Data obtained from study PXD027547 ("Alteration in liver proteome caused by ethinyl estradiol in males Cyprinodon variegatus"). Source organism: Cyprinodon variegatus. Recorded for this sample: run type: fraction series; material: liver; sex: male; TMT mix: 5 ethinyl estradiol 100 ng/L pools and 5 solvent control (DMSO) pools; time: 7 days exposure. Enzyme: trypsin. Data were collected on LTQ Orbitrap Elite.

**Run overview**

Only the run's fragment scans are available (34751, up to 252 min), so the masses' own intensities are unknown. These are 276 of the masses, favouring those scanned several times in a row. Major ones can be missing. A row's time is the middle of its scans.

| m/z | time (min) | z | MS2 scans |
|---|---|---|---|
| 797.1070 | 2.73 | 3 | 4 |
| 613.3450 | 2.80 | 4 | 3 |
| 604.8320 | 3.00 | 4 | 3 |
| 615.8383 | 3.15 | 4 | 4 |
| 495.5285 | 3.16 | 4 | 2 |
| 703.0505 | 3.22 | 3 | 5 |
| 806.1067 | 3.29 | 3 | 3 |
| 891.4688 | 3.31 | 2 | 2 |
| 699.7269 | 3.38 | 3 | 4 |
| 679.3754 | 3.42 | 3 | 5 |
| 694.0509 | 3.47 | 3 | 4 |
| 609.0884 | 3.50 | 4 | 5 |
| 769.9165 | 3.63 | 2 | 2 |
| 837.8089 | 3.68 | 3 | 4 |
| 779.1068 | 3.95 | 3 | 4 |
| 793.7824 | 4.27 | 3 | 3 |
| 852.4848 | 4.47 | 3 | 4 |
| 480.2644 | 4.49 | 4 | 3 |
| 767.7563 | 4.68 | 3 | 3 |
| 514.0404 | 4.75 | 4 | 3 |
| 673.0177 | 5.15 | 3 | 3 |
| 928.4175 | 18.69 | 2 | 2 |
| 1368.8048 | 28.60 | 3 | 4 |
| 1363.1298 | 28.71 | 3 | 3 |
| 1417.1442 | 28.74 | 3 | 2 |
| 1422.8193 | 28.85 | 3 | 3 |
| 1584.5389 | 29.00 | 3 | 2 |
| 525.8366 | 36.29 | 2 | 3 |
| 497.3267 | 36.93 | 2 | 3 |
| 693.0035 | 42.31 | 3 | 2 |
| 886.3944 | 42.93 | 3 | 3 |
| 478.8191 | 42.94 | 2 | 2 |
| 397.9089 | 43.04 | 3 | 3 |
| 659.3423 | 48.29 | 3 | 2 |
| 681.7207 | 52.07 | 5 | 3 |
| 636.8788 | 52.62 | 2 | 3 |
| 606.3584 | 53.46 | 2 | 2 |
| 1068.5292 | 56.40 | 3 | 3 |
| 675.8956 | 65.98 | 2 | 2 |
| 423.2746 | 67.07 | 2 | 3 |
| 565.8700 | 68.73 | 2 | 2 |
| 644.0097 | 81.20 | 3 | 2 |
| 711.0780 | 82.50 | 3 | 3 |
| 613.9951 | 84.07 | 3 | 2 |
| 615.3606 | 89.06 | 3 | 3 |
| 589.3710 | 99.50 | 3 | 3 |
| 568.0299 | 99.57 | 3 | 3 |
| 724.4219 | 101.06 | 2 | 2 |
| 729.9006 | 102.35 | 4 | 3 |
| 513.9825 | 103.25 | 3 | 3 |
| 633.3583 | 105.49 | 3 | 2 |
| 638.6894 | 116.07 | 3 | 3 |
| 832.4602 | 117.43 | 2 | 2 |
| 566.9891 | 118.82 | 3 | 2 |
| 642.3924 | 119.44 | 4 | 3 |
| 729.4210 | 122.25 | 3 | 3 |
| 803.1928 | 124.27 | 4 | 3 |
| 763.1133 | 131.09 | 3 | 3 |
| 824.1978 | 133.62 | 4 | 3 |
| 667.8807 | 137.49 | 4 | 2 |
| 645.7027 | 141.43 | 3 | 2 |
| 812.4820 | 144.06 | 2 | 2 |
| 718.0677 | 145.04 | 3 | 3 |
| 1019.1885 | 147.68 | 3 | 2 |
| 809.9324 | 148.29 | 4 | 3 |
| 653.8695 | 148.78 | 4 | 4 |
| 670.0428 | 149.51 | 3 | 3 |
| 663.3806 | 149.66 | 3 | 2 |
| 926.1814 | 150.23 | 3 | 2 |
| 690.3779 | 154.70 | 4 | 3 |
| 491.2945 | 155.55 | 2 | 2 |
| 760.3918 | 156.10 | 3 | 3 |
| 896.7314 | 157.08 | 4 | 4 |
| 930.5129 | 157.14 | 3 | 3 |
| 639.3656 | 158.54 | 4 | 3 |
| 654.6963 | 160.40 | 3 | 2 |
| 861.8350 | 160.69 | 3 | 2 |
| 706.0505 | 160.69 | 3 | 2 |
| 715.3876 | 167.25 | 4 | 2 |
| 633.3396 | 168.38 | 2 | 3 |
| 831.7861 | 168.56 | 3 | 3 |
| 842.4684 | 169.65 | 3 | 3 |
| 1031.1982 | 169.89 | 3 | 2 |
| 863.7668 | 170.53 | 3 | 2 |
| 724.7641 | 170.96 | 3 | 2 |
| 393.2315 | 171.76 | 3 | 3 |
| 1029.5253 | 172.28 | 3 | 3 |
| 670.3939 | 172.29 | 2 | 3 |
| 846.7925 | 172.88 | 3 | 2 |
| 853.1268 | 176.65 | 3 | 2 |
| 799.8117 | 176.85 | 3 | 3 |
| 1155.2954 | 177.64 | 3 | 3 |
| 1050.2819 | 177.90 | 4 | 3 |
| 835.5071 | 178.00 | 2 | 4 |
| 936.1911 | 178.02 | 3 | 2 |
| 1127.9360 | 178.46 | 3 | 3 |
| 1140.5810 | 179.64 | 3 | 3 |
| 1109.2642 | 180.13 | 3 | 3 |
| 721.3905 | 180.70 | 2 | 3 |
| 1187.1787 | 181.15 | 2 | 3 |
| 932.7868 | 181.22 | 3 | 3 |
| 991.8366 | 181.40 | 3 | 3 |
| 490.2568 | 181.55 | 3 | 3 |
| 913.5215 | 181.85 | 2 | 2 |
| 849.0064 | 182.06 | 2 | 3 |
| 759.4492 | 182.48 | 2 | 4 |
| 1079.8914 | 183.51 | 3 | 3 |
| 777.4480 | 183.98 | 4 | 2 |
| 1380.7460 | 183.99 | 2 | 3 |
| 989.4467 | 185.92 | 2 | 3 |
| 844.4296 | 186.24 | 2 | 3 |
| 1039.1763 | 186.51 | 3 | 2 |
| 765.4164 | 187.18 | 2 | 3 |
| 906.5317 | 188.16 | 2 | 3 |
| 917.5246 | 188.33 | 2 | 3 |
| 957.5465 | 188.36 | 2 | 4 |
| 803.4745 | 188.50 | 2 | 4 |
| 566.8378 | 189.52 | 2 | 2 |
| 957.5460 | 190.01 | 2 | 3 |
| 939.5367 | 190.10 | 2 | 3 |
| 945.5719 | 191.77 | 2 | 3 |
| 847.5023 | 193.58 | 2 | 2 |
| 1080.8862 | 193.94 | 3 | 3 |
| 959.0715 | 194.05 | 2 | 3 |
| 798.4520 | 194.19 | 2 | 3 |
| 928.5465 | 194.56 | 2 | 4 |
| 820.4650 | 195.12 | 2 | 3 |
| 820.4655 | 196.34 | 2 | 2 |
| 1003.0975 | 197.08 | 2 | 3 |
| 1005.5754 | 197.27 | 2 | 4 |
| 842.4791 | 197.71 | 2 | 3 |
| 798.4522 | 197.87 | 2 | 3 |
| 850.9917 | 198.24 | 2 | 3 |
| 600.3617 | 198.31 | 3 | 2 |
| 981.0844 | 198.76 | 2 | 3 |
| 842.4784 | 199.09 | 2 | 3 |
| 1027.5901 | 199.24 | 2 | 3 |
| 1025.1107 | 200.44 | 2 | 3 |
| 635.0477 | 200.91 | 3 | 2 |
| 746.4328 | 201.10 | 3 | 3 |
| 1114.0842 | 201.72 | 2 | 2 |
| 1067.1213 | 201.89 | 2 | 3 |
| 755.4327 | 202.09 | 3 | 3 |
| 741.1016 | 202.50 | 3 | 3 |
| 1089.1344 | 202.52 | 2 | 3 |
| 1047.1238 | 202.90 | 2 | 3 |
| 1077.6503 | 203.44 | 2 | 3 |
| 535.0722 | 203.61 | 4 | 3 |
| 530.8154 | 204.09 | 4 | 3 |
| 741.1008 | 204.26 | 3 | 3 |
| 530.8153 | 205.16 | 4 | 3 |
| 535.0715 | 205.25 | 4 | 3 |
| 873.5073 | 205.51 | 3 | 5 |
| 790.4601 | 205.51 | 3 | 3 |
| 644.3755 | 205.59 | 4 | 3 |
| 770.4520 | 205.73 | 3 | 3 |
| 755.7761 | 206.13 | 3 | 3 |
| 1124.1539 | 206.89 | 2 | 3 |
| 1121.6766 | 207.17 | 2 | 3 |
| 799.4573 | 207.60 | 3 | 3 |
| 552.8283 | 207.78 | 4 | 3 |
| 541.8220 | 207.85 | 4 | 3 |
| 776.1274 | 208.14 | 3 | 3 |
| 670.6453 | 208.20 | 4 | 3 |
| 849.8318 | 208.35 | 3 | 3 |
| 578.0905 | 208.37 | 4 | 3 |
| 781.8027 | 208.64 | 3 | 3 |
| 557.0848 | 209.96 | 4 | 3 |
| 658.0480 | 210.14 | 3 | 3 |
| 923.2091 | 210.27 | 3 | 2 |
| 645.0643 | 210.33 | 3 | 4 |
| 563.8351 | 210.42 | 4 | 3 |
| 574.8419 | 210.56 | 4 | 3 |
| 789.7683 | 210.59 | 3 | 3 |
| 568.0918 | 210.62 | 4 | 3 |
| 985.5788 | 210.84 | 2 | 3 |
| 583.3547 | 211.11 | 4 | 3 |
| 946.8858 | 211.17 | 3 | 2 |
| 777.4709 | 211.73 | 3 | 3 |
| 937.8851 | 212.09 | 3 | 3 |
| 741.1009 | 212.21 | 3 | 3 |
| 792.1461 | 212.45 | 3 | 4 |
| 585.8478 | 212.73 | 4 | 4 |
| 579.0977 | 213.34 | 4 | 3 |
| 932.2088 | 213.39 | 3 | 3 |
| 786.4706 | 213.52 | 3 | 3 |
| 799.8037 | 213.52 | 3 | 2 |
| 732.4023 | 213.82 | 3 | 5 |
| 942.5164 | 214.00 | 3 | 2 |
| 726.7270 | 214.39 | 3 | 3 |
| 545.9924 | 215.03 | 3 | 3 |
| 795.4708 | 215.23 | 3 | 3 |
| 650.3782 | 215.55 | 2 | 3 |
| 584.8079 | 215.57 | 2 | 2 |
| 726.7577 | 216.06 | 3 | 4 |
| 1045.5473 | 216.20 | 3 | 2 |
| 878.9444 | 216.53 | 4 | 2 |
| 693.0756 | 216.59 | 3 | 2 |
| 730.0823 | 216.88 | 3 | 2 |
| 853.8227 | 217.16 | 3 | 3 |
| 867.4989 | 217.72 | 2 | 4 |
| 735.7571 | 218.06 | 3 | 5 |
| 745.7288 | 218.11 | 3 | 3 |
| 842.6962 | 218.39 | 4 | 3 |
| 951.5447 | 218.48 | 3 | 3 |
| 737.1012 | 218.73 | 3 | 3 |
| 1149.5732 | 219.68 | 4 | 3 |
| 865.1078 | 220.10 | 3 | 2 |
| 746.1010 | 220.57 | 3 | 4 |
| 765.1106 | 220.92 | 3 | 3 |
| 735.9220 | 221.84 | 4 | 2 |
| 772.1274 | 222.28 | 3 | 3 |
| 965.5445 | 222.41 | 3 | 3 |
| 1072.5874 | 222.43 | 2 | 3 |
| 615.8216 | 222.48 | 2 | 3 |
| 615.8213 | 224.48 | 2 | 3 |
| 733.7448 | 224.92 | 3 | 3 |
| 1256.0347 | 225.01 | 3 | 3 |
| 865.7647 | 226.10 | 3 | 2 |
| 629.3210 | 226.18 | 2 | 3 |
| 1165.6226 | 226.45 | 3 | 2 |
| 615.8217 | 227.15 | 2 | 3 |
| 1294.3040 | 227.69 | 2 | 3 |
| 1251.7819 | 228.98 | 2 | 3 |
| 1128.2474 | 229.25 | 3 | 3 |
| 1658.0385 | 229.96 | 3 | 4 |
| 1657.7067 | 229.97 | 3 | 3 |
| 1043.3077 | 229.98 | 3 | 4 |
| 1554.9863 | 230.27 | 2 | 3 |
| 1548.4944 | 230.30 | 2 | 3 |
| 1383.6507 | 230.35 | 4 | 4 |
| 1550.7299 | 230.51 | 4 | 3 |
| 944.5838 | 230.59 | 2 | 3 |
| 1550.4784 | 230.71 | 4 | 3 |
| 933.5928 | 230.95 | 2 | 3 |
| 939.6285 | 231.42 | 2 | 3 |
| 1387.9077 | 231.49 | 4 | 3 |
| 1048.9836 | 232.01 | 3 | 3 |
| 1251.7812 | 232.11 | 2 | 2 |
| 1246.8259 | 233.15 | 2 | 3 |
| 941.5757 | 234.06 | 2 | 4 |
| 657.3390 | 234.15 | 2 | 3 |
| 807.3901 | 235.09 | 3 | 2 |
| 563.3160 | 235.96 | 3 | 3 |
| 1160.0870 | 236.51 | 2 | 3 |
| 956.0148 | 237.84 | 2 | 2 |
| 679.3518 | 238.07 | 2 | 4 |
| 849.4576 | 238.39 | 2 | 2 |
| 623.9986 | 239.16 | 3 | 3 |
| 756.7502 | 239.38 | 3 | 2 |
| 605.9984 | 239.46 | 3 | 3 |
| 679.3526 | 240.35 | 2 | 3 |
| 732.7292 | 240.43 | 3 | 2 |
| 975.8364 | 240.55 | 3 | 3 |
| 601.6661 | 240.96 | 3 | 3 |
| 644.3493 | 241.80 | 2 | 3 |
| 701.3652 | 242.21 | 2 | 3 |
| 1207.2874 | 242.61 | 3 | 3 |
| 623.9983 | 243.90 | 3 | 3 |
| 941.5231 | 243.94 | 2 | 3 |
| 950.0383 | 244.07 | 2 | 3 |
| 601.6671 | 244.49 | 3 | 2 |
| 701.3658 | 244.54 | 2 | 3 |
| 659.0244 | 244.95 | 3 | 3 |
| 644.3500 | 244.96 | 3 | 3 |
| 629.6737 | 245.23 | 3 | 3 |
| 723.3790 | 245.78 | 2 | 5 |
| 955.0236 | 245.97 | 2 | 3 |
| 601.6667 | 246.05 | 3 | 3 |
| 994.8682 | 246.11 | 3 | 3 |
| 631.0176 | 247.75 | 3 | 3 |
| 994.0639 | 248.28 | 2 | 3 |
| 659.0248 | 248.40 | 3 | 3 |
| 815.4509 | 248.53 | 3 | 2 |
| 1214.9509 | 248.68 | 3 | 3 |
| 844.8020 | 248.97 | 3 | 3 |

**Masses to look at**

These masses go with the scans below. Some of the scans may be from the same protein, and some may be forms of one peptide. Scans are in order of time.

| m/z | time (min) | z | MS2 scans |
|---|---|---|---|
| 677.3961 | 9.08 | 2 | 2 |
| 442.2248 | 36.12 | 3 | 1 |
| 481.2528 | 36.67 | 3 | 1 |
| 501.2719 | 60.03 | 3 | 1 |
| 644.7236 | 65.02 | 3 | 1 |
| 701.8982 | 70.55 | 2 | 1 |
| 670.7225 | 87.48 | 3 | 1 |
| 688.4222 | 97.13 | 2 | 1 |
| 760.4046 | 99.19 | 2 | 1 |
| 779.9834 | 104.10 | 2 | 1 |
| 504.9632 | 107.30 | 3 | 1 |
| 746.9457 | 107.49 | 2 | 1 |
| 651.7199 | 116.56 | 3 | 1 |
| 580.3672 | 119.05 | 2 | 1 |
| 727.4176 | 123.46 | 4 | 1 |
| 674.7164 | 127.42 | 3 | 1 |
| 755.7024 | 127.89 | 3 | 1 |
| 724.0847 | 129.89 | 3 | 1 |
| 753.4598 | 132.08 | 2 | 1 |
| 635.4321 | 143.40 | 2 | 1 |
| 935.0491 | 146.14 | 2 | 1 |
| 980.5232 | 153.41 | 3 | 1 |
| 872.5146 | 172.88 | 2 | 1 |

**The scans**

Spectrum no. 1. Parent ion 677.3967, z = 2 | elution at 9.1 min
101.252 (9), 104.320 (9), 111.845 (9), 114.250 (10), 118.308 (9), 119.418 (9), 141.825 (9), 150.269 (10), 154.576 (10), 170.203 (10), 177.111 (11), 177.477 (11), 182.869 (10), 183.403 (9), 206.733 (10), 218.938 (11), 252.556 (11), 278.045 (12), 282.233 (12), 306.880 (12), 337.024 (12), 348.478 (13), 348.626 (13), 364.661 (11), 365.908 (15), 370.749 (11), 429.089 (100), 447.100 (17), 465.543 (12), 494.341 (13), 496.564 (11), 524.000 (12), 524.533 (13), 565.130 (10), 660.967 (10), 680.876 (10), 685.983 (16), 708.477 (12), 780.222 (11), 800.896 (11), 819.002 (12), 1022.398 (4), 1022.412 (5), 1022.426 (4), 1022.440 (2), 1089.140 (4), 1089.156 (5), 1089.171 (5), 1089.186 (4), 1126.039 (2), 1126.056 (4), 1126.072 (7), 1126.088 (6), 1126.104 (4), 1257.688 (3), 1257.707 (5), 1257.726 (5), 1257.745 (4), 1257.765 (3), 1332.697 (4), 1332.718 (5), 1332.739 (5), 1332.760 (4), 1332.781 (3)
Peak identities: -
Putative peptide: no peptide assigned

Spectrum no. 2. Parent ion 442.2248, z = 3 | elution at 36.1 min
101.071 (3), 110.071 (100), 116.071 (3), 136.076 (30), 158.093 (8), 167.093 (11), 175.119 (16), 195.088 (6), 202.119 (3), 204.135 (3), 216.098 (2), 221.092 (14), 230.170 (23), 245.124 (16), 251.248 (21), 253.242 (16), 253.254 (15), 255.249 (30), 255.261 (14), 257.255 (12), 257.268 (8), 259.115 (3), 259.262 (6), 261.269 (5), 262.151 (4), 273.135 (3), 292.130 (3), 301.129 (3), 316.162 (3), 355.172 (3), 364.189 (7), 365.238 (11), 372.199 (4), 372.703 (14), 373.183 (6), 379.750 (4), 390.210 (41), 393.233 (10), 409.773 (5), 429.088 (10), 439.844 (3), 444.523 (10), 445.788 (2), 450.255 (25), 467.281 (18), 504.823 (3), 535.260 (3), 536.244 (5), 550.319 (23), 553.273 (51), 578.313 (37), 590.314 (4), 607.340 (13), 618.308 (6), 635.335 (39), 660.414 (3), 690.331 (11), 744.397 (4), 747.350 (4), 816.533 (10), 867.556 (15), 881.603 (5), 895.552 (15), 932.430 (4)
Peak identities: y1 +R = 175.119, y2 +S = 262.151, y4 +GA = 390.210, y5 +Y = 553.273, y6 +H = 690.331, y7 +G = 747.350, y9 +GQ = 932.430, b1 +(tmt)-Y = 393.233, b2 +G = 450.255, b3 +Q = 578.313, b4 +G = 635.335, y1-17 = 158.093, y2-17 = 245.124, y3-17 = 316.162, y4-18 = 372.199, y4-17 = 373.183, y5-18 = 535.260, y5-17 = 536.244, b4-17 = 618.308, a1 = 365.238, a3 = 550.319, a4 = 607.340, internal GH-28 = 167.093, internal GH = 195.088, internal GAS = 216.098, internal YG = 221.092, internal HY-28 = 273.135, internal YGA = 292.130, internal HY = 301.129, imm. Q = 101.071, imm. H = 110.071, imm. Y = 136.076, intact tag = 230.170
Putative peptide: (tmt)-YGQGHYGASR, confident, 99%

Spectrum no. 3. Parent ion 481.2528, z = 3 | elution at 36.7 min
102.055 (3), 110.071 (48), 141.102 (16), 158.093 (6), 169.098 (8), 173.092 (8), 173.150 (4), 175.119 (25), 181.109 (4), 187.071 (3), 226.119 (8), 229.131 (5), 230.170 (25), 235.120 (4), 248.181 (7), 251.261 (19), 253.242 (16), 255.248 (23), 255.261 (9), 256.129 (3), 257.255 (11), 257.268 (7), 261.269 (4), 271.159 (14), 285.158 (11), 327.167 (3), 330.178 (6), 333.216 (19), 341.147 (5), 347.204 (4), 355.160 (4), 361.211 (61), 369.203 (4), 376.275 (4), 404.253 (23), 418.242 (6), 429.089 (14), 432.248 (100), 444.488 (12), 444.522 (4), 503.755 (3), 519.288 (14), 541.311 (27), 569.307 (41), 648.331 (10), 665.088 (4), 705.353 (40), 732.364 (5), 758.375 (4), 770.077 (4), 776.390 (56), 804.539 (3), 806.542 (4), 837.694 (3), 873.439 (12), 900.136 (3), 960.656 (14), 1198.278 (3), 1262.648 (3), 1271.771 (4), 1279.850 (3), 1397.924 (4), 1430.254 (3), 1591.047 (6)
Peak identities: y1 +R = 175.119, y3 +TA = 347.204, y4 +A = 418.242, y5 +T = 519.288, y6 +E = 648.331, y7 +G = 705.353, y8 +A = 776.390, y9 +P = 873.439, b1 +(tmt)-M = 361.211, b2 +A = 432.248, b3 +H = 569.307, b3(2+) = 285.158, b5(2+) +PA = 369.203, y1-17 = 158.093, y2-17 = 229.131, y3-17 = 330.178, y8-18 = 758.375, b8-18(2+) = 503.755, a1 = 333.216, a2 = 404.253, a3 = 541.311, internal PA-28 = 141.102, internal PA = 169.098, internal TA = 173.092, internal GE = 187.071, internal PAG = 226.119, internal HP = 235.120, internal PAGE = 355.160, imm. E = 102.055, imm. H = 110.071, intact tag = 230.170
Putative peptide: (tmt)-MAHPAGETATAR, confident, 99%

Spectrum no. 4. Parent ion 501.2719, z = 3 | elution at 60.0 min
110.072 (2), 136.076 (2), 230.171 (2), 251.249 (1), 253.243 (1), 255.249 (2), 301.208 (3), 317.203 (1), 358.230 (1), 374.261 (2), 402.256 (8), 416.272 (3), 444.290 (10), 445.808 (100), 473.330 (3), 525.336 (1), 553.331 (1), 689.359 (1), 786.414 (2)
Peak identities: y7 = 689.359, y8 +P = 786.414, b1 +(tmt)-S = 317.203, b2 +V = 416.272, b3 +H = 553.331, a3 = 525.336, imm. H = 110.072, imm. Y = 136.076, intact tag = 230.171
Putative peptide: (tmt)-SVHYPGEAVGTR, fairly confident, 90%

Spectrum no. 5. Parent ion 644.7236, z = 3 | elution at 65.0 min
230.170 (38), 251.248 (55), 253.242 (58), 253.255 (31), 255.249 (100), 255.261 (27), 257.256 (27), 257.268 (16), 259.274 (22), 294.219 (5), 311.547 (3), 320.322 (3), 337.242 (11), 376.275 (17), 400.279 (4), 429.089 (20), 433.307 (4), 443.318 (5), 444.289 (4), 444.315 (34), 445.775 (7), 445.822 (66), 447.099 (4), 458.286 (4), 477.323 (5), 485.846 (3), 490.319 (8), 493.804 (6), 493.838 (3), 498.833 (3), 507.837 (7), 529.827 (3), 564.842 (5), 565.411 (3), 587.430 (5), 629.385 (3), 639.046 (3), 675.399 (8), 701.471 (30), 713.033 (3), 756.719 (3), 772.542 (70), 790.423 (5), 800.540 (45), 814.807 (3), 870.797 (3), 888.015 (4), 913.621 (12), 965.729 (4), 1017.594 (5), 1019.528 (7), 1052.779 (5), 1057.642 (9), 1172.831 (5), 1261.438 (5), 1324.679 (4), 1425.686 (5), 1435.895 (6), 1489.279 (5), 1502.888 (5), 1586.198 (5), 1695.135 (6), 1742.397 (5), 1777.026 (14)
Peak identities: y1 +K(tmt) = 376.275, y2 +T = 477.323, y9 = 1017.594, b1 +(tmt)-K(tmt) = 587.430, b1(2+) = 294.219, b4(2+) +AQE = 458.286, b5(2+) +A = 493.804, b6 +A = 1057.642, b7(2+) +A = 564.842, precursor-17(3+) = 639.046, intact tag = 230.170
Putative peptide: (tmt)-K(tmt)AQEAAAAANATK(tmt), tentative, 60%

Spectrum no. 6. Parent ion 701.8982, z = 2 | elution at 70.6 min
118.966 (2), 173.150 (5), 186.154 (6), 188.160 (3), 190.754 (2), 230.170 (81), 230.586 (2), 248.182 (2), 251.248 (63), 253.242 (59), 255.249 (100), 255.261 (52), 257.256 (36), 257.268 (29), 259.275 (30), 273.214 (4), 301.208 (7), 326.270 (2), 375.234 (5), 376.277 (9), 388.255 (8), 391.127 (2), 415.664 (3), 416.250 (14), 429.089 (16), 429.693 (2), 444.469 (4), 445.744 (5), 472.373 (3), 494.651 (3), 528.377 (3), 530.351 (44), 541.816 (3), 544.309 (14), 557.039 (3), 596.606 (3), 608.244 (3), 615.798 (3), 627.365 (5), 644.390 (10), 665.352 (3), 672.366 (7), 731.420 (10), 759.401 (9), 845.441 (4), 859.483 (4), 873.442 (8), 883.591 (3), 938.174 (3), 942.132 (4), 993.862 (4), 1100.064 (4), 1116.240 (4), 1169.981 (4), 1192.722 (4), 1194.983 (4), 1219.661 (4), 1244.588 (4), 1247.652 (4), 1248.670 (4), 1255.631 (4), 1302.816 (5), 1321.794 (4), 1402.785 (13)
Peak identities: y1 +K(tmt) = 376.277, y3 +PG = 530.351, y4 +N = 644.390, y5 +S = 731.420, y6 +Q = 859.483, b1 +(tmt)-W = 416.250, b2 +Q = 544.309, b3 +Q = 672.366, b4 +S = 759.401, b5 +N = 873.442, y4-17 = 627.365, a1 = 388.255, precursor = 1402.785, intact tag = 230.170
Putative peptide: (tmt)-WQQSNPGK(tmt), confident, 99%

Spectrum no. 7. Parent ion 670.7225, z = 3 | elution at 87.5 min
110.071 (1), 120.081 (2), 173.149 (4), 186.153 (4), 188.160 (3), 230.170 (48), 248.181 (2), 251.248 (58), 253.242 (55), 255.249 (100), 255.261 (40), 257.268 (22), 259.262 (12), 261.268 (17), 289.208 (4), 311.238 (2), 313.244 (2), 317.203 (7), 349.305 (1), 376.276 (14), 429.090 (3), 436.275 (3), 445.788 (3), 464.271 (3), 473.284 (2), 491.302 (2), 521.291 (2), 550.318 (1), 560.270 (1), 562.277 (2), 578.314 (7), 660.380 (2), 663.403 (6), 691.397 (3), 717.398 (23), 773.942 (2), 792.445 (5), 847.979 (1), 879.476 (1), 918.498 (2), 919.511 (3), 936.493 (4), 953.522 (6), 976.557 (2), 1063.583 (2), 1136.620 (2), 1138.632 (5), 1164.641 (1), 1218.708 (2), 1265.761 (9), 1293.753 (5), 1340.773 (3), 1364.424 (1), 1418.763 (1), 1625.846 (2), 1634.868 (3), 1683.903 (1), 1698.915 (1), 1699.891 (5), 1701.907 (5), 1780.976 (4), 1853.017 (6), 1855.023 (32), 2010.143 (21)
Peak identities: y1 +K(tmt) = 376.276, y2 +D = 491.302, y4 +PE = 717.398, y7 +SGK(tmt) = 1218.708, y8(2+) +T = 660.380, y11(2+) +GGI = 773.942, b1 +(tmt)-S = 317.203, b2 +F = 464.271, b3 +G = 521.291, b4 +G = 578.314, b5 +I = 691.397, b6 +T = 792.445, b7 +S = 879.476, b8 +G = 936.493, b9 +K(tmt) = 1293.753, b12 +PED = 1634.868, a1 = 289.208, a2 = 436.275, a4 = 550.318, a5 = 663.403, a9 = 1265.761, precursor = 2010.143, imm. F = 120.081, intact tag = 230.170
Putative peptide: (tmt)-SFGGITSGK(tmt)PEDK(tmt), confident, 99%

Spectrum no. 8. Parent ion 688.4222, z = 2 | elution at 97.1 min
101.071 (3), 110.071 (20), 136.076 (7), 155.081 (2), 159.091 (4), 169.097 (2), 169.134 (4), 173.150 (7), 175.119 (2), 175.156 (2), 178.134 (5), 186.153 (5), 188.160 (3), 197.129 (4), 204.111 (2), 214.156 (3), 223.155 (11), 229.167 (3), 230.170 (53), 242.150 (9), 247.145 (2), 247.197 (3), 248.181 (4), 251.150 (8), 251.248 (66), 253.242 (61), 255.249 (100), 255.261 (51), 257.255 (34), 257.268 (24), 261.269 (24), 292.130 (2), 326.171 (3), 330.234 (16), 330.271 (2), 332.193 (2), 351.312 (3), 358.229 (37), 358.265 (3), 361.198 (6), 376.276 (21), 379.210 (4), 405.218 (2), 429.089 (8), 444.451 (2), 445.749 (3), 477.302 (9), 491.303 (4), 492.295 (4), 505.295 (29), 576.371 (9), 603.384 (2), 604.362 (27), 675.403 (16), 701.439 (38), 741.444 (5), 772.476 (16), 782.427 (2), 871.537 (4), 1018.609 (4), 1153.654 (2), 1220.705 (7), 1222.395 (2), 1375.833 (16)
Peak identities: y1 +K(tmt) = 376.276, y4 +PVE = 701.439, y5 +A = 772.476, y7 +FV = 1018.609, b1 +(tmt)-Q = 358.229, b2 +F = 505.295, b3 +V = 604.362, b4 +A = 675.403, y1-18 = 358.265, a1 = 330.234, a2 = 477.302, a3 = 576.371, precursor = 1375.833, internal PVE = 326.171, imm. Q = 101.071, intact tag = 230.170
Putative peptide: (tmt)-QFVAPVEK(tmt), leaning, 80%

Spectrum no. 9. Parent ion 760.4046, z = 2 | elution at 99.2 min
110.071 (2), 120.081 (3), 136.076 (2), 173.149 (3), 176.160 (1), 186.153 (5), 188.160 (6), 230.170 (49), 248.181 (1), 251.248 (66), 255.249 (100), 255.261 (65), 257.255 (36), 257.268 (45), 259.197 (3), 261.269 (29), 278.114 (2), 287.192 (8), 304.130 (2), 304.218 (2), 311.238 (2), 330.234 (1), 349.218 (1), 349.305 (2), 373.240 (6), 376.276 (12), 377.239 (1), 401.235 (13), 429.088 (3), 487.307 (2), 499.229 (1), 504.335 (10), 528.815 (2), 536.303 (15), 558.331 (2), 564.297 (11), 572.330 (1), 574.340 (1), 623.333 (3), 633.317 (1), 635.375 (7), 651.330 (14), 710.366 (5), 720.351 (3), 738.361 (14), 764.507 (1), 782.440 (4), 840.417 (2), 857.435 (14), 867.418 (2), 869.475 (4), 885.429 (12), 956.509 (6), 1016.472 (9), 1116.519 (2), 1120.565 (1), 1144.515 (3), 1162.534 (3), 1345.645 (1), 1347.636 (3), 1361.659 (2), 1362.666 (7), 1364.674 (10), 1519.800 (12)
Peak identities: y1 +K(tmt) = 376.276, y2 +Q = 504.335, y3 +M = 635.375, y4 +F = 782.440, y5 +S = 869.475, y6 +S = 956.509, b1 +(tmt)-G = 287.192, b2 +N = 401.235, b3 +Y = 564.297, b4 +S = 651.330, b5 +S = 738.361, b6 +F = 885.429, b7 +M = 1016.472, y2-17 = 487.307, b4-18 = 633.317, b5-18 = 720.351, b6-18 = 867.418, a1 = 259.197, a2 = 373.240, a3 = 536.303, a4 = 623.333, a5 = 710.366, a6 = 857.435, precursor = 1519.800, imm. F = 120.081, imm. Y = 136.076, intact tag = 230.170
Putative peptide: (tmt)-GNYSSFMQK(tmt), confident, 99%

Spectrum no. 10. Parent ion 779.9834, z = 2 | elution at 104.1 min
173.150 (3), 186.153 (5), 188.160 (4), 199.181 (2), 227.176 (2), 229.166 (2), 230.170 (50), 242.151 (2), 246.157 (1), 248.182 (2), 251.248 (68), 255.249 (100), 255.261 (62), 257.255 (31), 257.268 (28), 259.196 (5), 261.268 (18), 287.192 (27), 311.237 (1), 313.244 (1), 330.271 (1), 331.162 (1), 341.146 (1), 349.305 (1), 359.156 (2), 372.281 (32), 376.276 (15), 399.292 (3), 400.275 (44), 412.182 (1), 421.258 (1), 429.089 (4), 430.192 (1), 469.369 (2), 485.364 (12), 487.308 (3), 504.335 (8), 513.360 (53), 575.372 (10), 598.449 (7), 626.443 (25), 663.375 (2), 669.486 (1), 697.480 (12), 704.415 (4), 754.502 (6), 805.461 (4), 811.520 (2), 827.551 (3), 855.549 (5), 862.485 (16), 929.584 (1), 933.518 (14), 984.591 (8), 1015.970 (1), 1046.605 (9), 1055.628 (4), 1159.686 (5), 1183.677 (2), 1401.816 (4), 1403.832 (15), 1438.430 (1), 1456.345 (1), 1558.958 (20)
Peak identities: y1 +K(tmt) = 376.276, y2 +Q = 504.335, y3 +A = 575.372, y4 +E = 704.415, y5 +T = 805.461, y6 +G = 862.485, y7 +A = 933.518, y8 +I = 1046.605, y9 +L = 1159.686, b1 +(tmt)-G = 287.192, b2 +I = 400.275, b3 +L = 513.360, b4 +I = 626.443, b5 +A = 697.480, b6 +G = 754.502, b7 +T = 855.549, b8 +E = 984.591, b9 +A = 1055.628, b10 +Q = 1183.677, y2-17 = 487.308, a1 = 259.196, a2 = 372.281, a3 = 485.364, a4 = 598.449, a5 = 669.486, a7 = 827.551, precursor = 1558.958, internal IL-28 = 199.181, internal IL = 227.176, internal IAG = 242.151, internal AGTE = 359.156, internal TEAQ = 430.192, intact tag = 230.170
Putative peptide: (tmt)-GILIAGTEAQK(tmt), confident, 99%

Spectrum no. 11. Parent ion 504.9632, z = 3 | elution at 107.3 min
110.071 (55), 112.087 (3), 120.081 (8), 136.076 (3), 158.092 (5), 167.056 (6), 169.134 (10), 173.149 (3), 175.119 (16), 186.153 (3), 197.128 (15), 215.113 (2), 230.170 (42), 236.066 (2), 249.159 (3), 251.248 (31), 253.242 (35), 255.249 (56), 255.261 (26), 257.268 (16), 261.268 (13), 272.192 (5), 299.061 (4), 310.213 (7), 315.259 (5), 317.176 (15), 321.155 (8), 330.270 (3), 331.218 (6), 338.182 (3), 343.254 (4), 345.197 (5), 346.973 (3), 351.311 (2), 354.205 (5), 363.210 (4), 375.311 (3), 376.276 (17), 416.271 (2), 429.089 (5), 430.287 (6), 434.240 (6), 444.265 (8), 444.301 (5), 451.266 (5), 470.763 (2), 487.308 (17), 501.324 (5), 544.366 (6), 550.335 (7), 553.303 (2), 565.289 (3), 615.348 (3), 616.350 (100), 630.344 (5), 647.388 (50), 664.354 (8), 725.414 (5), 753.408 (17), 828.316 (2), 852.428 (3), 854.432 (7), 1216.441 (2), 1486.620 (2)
Peak identities: y1 +R = 175.119, y2 +Y = 338.182, y3 +L = 451.266, y4 +V = 550.335, y5 +P = 647.388, b1 +(tmt)-L = 343.254, b2 +S = 430.287, b3 +A = 501.324, b4 +D = 616.350, b5 +H = 753.408, y1-17 = 158.092, y2-17 = 321.155, y3-17 = 434.240, a1 = 315.259, a5 = 725.414, internal PV-28 = 169.134, internal PV = 197.128, internal IPV = 310.213, imm. H = 110.071, imm. R-17 = 112.087, imm. Y = 136.076, intact tag = 230.170
Putative peptide: (tmt)-LSADHIPVLYR, confident, 99%

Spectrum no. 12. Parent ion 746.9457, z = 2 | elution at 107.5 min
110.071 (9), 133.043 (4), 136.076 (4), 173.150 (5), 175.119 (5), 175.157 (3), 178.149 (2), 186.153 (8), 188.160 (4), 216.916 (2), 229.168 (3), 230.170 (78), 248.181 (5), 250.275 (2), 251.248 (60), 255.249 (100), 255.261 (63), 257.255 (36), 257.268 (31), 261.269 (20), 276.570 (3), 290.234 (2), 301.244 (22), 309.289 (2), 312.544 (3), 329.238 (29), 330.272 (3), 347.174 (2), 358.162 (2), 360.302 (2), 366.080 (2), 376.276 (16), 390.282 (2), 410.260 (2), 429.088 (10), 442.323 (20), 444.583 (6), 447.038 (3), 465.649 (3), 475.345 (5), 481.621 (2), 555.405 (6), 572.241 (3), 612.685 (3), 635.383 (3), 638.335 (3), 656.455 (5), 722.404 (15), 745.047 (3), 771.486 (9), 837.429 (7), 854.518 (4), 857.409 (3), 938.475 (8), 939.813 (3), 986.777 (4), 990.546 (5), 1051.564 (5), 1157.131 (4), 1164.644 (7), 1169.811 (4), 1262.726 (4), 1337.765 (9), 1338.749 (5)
Peak identities: y1 +K(tmt) = 376.276, y2 +V = 475.345, y3 +C(cam) = 635.383, y4 +S = 722.404, y5 +D = 837.429, y6 +T = 938.475, y7 +L = 1051.564, y8 +L = 1164.644, b1 +(tmt)-V = 329.238, b2 +L = 442.323, b3 +L = 555.405, b4 +T = 656.455, b5 +D = 771.486, a1 = 301.244, imm. C(cam) = 133.043, intact tag = 230.170
Putative peptide: (tmt)-VLLTDSC(cam)VK(tmt), confident, 99%

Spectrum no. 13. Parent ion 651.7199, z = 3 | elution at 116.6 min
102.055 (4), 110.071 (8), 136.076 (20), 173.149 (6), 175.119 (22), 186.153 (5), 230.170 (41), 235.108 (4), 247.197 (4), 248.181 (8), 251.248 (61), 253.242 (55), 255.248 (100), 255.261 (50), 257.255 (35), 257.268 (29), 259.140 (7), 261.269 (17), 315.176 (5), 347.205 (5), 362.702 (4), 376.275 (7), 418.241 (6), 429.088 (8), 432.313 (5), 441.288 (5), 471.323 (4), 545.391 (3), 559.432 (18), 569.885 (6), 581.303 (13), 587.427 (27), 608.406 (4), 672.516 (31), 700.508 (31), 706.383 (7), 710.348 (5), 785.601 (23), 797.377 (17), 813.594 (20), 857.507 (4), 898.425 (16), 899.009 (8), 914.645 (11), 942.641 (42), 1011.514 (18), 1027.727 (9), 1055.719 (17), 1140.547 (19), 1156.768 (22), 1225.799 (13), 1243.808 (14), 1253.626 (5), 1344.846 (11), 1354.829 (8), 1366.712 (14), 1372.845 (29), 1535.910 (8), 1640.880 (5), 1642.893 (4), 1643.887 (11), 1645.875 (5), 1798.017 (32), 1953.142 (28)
Peak identities: y1 +R = 175.119, y3 +AT = 347.205, y4 +A = 418.241, y5 +Y = 581.303, y6 +E = 710.348, y7 +S = 797.377, y8 +T = 898.425, y9 +L = 1011.514, y10 +E = 1140.547, y11 +I = 1253.626, y12 +L = 1366.712, b1 +(tmt)-K(tmt) = 587.427, b2 +L = 700.508, b3 +I = 813.594, b4 +E = 942.641, b5 +L = 1055.719, b6 +T = 1156.768, b7 +S = 1243.808, b8 +E = 1372.845, b9 +Y = 1535.910, y2-17 = 259.140, b6-18(2+) = 569.885, b7-18 = 1225.799, b8-18 = 1354.829, a1 = 559.432, a2 = 672.516, a3 = 785.601, a4 = 914.645, a5 = 1027.727, a8 = 1344.846, precursor = 1953.142, internal YA = 235.108, imm. E = 102.055, imm. Y = 136.076, intact tag = 230.170
Putative peptide: (tmt)-K(tmt)LIELTSEYAATR, confident, 99%

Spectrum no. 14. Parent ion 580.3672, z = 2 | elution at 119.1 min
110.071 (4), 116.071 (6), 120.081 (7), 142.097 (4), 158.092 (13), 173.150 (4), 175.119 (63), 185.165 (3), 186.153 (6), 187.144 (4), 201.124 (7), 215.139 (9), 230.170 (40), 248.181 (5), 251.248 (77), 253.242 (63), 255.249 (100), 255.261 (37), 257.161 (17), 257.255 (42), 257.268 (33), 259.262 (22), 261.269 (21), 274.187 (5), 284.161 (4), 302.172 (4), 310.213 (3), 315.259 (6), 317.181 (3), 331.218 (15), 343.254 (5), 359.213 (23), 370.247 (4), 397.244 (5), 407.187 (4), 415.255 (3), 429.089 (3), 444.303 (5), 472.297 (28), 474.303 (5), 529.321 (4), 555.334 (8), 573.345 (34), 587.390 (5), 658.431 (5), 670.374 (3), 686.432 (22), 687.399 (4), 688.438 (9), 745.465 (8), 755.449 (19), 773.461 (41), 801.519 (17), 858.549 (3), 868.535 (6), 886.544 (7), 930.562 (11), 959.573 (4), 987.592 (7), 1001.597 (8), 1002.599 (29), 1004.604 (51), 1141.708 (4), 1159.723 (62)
Peak identities: y1 +R = 175.119, y2 +V = 274.187, y4 +SL = 474.303, y5 +L = 587.390, y6 +T = 688.438, y7 +L = 801.519, b1 +(tmt)-E = 359.213, b2 +L = 472.297, b3 +T = 573.345, b4 +L = 686.432, b5 +S = 773.461, b6 +L = 886.544, y1-17 = 158.092, y2-17 = 257.161, y3-17 = 370.247, b3-18 = 555.334, b5-18 = 755.449, b6-18 = 868.535, a1 = 331.218, a2 = 444.303, a4 = 658.431, a5 = 745.465, a6 = 858.549, precursor = 1159.723, internal TLS-18 = 284.161, internal TLS = 302.172, internal LTLS = 415.255, intact tag = 230.170
Putative peptide: (tmt)-ELTLSLVR, confident, 99%

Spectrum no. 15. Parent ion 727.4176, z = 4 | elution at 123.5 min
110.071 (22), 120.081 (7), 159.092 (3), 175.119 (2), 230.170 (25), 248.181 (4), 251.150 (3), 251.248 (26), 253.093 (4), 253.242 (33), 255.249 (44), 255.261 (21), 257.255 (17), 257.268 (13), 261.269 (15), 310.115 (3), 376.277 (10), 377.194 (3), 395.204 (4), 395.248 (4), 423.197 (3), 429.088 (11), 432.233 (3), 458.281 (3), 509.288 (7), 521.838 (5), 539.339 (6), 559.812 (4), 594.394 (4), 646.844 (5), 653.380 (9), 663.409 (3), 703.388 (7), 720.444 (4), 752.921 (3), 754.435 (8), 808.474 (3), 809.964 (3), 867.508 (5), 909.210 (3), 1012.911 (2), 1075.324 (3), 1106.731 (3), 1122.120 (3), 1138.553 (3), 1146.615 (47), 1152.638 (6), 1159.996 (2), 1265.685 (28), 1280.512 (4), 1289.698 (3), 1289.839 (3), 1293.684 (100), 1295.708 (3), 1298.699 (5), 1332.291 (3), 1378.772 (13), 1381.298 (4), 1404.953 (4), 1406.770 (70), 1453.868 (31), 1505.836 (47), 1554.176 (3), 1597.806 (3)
Peak identities: y1 +K(tmt) = 376.277, y2 +Y = 539.339, y3 +N = 653.380, y4 +T = 754.435, y5 +I = 867.508, y18(2+) = 1295.708, b2 +(tmt)-SD = 432.233, b3(2+) +K(tmt) = 395.248, b5(2+) +NN = 509.288, b6 +E = 1146.615, b7 +F = 1293.684, b8 +I = 1406.770, b9 +V = 1505.836, b10(2+) +I = 809.964, a7 = 1265.685, a8 = 1378.772, internal IH = 251.150, imm. H = 110.071, imm. F = 120.081, intact tag = 230.170
Putative peptide: (tmt)-SDK(tmt)NNEFIVIHNGIITNYK(tmt), confident, 99%

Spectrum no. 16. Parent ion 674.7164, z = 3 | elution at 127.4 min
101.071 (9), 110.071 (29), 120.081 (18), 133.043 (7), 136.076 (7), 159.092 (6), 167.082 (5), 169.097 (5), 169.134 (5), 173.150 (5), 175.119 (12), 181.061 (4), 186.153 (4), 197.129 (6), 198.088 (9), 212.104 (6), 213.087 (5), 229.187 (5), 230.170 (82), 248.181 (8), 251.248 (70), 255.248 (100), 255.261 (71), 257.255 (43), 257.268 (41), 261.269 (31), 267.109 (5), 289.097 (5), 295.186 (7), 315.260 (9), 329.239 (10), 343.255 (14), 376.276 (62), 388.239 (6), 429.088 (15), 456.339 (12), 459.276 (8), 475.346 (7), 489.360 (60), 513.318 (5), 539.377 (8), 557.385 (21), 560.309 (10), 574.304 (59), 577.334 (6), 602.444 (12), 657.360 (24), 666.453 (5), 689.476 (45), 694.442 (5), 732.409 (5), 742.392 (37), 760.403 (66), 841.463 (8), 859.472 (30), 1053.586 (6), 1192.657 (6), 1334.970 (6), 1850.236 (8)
Peak identities: y1 +K(tmt) = 376.276, y2 +L = 489.360, y3 +L = 602.444, y4 +S = 689.476, b2 +(tmt)-SA = 388.239, b3 +A = 459.276, b4 +D = 574.304, b6 +VS = 760.403, b7 +V = 859.472, b6-18 = 742.392, b7-18 = 841.463, a6 = 732.409, imm. Q = 101.071, imm. C(cam) = 133.043, intact tag = 230.170
Putative peptide: (tmt)-SAADVSVQC(cam)SVSLLK(tmt), confident, 99%

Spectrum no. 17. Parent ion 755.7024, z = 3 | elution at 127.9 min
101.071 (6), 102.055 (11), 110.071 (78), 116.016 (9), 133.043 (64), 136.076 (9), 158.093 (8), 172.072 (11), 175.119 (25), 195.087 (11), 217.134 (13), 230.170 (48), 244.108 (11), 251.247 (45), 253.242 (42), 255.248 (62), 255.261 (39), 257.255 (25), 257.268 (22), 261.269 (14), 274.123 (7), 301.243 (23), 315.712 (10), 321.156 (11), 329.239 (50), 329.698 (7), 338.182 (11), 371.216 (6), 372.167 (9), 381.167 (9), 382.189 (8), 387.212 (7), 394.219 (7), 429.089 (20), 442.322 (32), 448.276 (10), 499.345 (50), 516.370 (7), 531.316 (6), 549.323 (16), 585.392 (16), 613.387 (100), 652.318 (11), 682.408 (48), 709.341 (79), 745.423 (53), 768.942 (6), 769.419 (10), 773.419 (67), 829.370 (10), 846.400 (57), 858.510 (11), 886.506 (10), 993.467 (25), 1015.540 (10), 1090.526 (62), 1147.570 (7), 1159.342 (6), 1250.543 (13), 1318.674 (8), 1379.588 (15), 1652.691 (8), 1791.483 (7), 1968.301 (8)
Peak identities: y1 +R = 175.119, y2 +Y = 338.182, y4 +WQ = 652.318, y5 +G = 709.341, y6 +H = 846.400, y7 +F = 993.467, y8 +P = 1090.526, y9 +C(cam) = 1250.543, y10 +E = 1379.588, b1 +(tmt)-V = 329.239, b2 +L = 442.322, b3 +G = 499.345, b4 +N = 613.387, b5 +C(cam) = 773.419, b6 +I = 886.506, b7 +E = 1015.540, y1-17 = 158.093, y2-17 = 321.156, y6-17 = 829.370, a1 = 301.243, a4 = 585.392, a5 = 745.423, a6 = 858.510, internal GN = 172.072, internal HG = 195.087, internal GW = 244.108, internal C(cam)I = 274.123, internal GWQ = 372.167, internal HGW = 381.167, internal PFH = 382.189, imm. Q = 101.071, imm. E = 102.055, imm. H = 110.071, imm. C(cam) = 133.043, imm. Y = 136.076, intact tag = 230.170
Putative peptide: (tmt)-VLGNC(cam)IEC(cam)PFHGWQYR, confident, 99%

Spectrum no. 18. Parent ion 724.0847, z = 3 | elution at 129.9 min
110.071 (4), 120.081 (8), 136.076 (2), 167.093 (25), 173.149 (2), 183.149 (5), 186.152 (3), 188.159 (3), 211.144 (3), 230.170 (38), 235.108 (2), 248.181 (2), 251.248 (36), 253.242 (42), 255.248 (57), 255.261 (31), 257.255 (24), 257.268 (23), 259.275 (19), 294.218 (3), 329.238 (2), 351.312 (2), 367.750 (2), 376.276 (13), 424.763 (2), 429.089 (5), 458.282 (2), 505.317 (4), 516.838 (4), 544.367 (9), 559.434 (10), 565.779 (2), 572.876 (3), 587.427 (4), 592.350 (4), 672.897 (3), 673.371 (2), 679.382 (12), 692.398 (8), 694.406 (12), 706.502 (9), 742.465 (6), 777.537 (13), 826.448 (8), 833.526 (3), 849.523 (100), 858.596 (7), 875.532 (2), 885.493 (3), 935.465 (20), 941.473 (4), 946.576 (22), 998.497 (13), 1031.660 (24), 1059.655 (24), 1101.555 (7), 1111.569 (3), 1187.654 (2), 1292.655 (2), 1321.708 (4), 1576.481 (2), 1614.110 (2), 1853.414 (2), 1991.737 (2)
Peak identities: y1 +K(tmt) = 376.276, y2 +E = 505.317, y3 +S = 592.350, y4 +S = 679.382, y5 +F = 826.448, y6 +D = 941.473, y7 +G = 998.497, y8 +I = 1111.569, y10 +PL = 1321.708, b1 +(tmt)-K(tmt) = 587.427, b1(2+) = 294.218, b2(2+) +F = 367.750, b3 +D = 849.523, b4 +P = 946.576, b5 +L = 1059.655, b8(2+) +IGD = 672.897, a1 = 559.434, a2 = 706.502, a5 = 1031.660, imm. F = 120.081, intact tag = 230.170
Putative peptide: (tmt)-K(tmt)FDPLIGDFSSEK(tmt), confident, 99%

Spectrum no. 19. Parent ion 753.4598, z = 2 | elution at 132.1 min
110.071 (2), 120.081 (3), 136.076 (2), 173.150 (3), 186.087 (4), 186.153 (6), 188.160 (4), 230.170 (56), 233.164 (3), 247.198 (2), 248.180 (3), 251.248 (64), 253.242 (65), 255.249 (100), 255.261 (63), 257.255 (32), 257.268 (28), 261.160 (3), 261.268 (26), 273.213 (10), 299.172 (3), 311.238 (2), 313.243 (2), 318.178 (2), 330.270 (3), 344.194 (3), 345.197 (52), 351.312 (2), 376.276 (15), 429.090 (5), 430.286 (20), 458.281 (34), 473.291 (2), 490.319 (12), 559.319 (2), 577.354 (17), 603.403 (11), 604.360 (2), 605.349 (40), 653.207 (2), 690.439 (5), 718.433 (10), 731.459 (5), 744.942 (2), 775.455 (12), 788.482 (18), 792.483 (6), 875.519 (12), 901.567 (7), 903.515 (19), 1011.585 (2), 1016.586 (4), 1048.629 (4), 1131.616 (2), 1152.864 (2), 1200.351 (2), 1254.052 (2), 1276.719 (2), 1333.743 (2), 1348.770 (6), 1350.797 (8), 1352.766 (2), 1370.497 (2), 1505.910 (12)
Peak identities: y1 +K(tmt) = 376.276, y2 +N = 490.319, y3 +I = 603.403, y4 +Q = 731.459, y5 +G = 788.482, y6 +L = 901.567, y7 +F = 1048.629, b1 +(tmt)-D = 345.197, b2 +L = 458.281, b3 +F = 605.349, b4 +L = 718.433, b5 +G = 775.455, b6 +Q = 903.515, y2-17 = 473.291, a2 = 430.286, a3 = 577.354, a4 = 690.439, a6 = 875.519, precursor-17(2+) = 744.942, precursor = 1505.910, internal LGQ = 299.172, imm. F = 120.081, intact tag = 230.170
Putative peptide: (tmt)-DLFLGQINK(tmt), confident, 99%

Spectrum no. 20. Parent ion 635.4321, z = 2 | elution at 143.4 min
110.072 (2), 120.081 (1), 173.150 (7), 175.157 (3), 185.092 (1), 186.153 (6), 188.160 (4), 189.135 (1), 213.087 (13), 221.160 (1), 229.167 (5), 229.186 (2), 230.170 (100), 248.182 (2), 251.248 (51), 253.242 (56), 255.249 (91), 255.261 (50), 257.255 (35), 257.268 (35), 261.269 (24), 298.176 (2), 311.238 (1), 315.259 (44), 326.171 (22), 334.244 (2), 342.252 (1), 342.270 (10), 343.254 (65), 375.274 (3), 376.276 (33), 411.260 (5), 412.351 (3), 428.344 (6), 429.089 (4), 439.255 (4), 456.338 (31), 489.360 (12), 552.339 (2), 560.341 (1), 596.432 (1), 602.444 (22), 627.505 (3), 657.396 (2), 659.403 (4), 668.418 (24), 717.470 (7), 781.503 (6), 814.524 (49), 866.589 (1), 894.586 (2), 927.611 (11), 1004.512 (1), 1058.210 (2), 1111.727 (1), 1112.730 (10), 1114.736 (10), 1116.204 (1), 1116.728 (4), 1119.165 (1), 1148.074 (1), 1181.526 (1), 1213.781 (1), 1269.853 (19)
Peak identities: y1 +K(tmt) = 376.276, y2 +I = 489.360, y3 +L = 602.444, y4 +D = 717.470, y5 +P = 814.524, y6 +L = 927.611, b1 +(tmt)-I = 343.254, b2 +L = 456.338, b4 +PD = 668.418, b5 +L = 781.503, b6 +I = 894.586, a1 = 315.259, a2 = 428.344, a6 = 866.589, precursor = 1269.853, internal LPD = 326.171, internal LPDL = 439.255, intact tag = 230.170
Putative peptide: (tmt)-ILPDLIK(tmt), confident, 98%

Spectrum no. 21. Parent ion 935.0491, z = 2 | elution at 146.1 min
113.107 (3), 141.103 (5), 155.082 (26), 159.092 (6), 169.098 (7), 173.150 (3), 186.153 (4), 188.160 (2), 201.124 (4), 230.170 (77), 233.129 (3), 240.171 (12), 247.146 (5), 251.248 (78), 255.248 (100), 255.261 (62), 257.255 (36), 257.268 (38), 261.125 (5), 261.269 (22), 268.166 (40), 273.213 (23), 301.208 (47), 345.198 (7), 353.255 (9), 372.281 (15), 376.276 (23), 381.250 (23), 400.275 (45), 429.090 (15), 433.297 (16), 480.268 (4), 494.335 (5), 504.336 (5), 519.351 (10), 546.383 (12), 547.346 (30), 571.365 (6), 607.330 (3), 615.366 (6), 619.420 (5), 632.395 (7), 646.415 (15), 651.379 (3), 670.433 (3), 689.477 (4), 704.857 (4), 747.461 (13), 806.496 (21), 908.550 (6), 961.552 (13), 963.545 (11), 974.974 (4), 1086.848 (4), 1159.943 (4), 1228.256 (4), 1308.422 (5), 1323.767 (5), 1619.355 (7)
Peak identities: y1 +K(tmt) = 376.276, y2 +G = 433.297, y3 +L = 546.383, y5 +PY = 806.496, b1 +(tmt)-A = 301.208, b2 +V = 400.275, b3 +F = 547.346, b4 +V = 646.415, b5 +T = 747.461, b7 +VD = 961.552, a1 = 273.213, a2 = 372.281, a3 = 519.351, intact tag = 230.170
Putative peptide: (tmt)-AVFVTVDTPYLGK(tmt) picked at isotope +1, confident, 99%

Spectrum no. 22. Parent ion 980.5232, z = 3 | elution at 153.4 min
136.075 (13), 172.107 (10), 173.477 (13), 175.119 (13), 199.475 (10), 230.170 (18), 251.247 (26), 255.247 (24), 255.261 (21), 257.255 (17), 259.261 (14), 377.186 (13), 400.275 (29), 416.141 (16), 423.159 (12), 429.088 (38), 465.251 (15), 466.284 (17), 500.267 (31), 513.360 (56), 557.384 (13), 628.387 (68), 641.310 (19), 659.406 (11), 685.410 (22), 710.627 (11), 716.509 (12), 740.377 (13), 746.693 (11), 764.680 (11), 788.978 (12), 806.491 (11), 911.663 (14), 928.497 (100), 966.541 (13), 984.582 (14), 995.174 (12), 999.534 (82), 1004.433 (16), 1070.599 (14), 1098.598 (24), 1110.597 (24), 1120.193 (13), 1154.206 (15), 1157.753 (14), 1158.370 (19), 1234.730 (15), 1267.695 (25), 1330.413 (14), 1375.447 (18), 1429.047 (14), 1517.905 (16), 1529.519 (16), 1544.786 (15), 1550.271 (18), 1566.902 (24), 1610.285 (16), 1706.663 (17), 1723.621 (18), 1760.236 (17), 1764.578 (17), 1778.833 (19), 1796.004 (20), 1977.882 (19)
Peak identities: y1 +R = 175.119, y6 = 641.310, y7 +V = 740.377, y9 +IL = 966.541, y11 +SG = 1110.597, b2 +(tmt)-GI = 400.275, b3 +L = 513.360, b4 +N(deam) = 628.387, b5 +G = 685.410, b7 +QD = 928.497, b8 +A = 999.534, b9 +V = 1098.598, a9 = 1070.599, internal N(deam)GQD = 416.141, imm. Y = 136.075, intact tag = 230.170
Putative peptide: (tmt)-GILN(deam)GQDAVQAVNYGVSGILVSNHGAR, fairly confident, 90%

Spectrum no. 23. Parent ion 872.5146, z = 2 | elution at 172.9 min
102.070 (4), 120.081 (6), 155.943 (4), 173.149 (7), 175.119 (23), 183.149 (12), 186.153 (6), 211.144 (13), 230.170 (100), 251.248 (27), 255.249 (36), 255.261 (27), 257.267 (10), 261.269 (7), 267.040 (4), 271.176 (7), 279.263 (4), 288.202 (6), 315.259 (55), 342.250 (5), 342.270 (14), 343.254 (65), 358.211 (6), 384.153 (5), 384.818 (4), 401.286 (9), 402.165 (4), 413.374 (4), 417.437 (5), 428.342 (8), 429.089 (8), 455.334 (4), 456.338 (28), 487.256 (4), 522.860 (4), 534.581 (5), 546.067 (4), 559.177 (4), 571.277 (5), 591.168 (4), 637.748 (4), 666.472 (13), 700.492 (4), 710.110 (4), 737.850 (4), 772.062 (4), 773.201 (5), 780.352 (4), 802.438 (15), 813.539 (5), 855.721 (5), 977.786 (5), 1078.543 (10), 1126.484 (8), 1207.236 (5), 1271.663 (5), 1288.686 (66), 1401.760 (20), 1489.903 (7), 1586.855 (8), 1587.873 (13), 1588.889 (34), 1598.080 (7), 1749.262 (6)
Peak identities: y1 +R = 175.119, y2 +L = 288.202, y3 +I = 401.286, y7 = 802.438, y9 +FE = 1078.543, y11 +PI = 1288.686, y12 +L = 1401.760, b1 +(tmt)-I = 343.254, b2 +L = 456.338, b4 +PI = 666.472, b5 +F = 813.539, y2-17 = 271.176, y11-17 = 1271.663, a1 = 315.259, a2 = 428.342, internal LP-28 = 183.149, internal LP = 211.144, internal PIF = 358.211, internal PIFE = 487.256, imm. F = 120.081, intact tag = 230.170
Putative peptide: (tmt)-ILPIFEGTNEILR, confident, 99%

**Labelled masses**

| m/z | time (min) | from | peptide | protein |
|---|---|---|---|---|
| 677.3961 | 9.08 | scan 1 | unassigned | - |
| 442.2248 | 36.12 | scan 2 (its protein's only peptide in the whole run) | (tmt)-YGQGHYGASR | Leukocyte cell derived chemotaxin 2, tandem duplicate 2 (A0A3Q2DN70) (rests on one peptide) |
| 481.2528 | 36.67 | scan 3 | (tmt)-MAHPAGETATAR | (S)-2-hydroxy-acid oxidase (A0A3Q2CDN7) |
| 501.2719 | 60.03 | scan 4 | (tmt)-SVHYPGEAVGTR | glutamine--fructose-6-phosphate transaminase (isomerizing) (A0A3Q2FRW6) |
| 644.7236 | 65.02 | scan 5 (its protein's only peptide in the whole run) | (tmt)-K(tmt)AQEAAAAANATK(tmt) (uncertain) | Small nuclear ribonucleoprotein polypeptide B2 (A0A3Q2CX66), if the peptide is right (rests on one peptide) |
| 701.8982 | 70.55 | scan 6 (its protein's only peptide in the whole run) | (tmt)-WQQSNPGK(tmt) | Interleukin-18-like (A0A3Q2CCJ7) (rests on one peptide) |
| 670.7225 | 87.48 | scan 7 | (tmt)-SFGGITSGK(tmt)PEDK(tmt) | Acyl-CoA dehydrogenase family, member 9 (A0A3Q2FE25) |
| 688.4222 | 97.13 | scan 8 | (tmt)-QFVAPVEK(tmt) (uncertain) | Acyl-CoA dehydrogenase family, member 9 (A0A3Q2FE25), if the peptide is right |
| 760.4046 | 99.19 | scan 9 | (tmt)-GNYSSFMQK(tmt) | glutamine--fructose-6-phosphate transaminase (isomerizing) (A0A3Q2FRW6) |
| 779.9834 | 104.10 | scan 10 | (tmt)-GILIAGTEAQK(tmt) | Acyl-CoA dehydrogenase family, member 9 (A0A3Q2FE25) |
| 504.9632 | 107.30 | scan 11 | (tmt)-LSADHIPVLYR | glutamine--fructose-6-phosphate transaminase (isomerizing) (A0A3Q2FRW6) |
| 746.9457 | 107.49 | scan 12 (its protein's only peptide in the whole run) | (tmt)-VLLTDSC(cam)VK(tmt) | Iron-sulfur cluster assembly 2 homolog, mitochondrial (A0A3Q2DJN3) (rests on one peptide) |
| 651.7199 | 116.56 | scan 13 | (tmt)-K(tmt)LIELTSEYAATR | Acyl-CoA dehydrogenase family, member 9 (A0A3Q2FE25) |
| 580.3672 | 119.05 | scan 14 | (tmt)-ELTLSLVR | (S)-2-hydroxy-acid oxidase (A0A3Q2CDN7) |
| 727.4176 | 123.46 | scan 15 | (tmt)-SDK(tmt)NNEFIVIHNGIITNYK(tmt) | glutamine--fructose-6-phosphate transaminase (isomerizing) (A0A3Q2FRW6) |
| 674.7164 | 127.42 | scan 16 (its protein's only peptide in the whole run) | (tmt)-SAADVSVQC(cam)SVSLLK(tmt) | Mitochondrial import receptor subunit TOM22 homolog (A0A3Q2C9N1) (rests on one peptide) |
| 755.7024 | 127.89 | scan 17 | (tmt)-VLGNC(cam)IEC(cam)PFHGWQYR | cholesterol 7-desaturase (A0A3Q2ECS1) |
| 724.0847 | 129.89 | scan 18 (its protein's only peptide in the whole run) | (tmt)-K(tmt)FDPLIGDFSSEK(tmt) | Ribosome biogenesis regulatory protein (A0A3Q2D8N1) (rests on one peptide) |
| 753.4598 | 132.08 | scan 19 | (tmt)-DLFLGQINK(tmt) | Acyl-CoA dehydrogenase family, member 9 (A0A3Q2FE25) |
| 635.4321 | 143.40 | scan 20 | (tmt)-ILPDLIK(tmt) | glutamine--fructose-6-phosphate transaminase (isomerizing) (A0A3Q2FRW6) |
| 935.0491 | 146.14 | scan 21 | (tmt)-AVFVTVDTPYLGK(tmt) picked at isotope +1 | (S)-2-hydroxy-acid oxidase (A0A3Q2CDN7) |
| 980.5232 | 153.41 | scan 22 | (tmt)-GILN(deam)GQDAVQAVNYGVSGILVSNHGAR | (S)-2-hydroxy-acid oxidase (A0A3Q2CDN7) |
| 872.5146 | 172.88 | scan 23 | (tmt)-ILPIFEGTNEILR | Acyl-CoA dehydrogenase family, member 9 (A0A3Q2FE25) |

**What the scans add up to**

- Scans 3, 14, 21 and 22: 4 peptides of (S)-2-hydroxy-acid oxidase (A0A3Q2CDN7). These scans cover residues 85-96, 143-150, 159-171 and 241-267 of its 374 residues.
- Scans 4, 9, 11, 15 and 20: 5 peptides of glutamine--fructose-6-phosphate transaminase (isomerizing) (A0A3Q2FRW6). These scans cover residues 112-130, 191-202, 217-227, 320-328 and 513-519 of its 682 residues.
- Scans 7, 10, 13, 19 and 23: 5 peptides of Acyl-CoA dehydrogenase family, member 9 (A0A3Q2FE25). These scans cover residues 52-60, 162-172, 259-271, 326-338 and 430-442 of its 590 residues. Scan 8 may belong here too.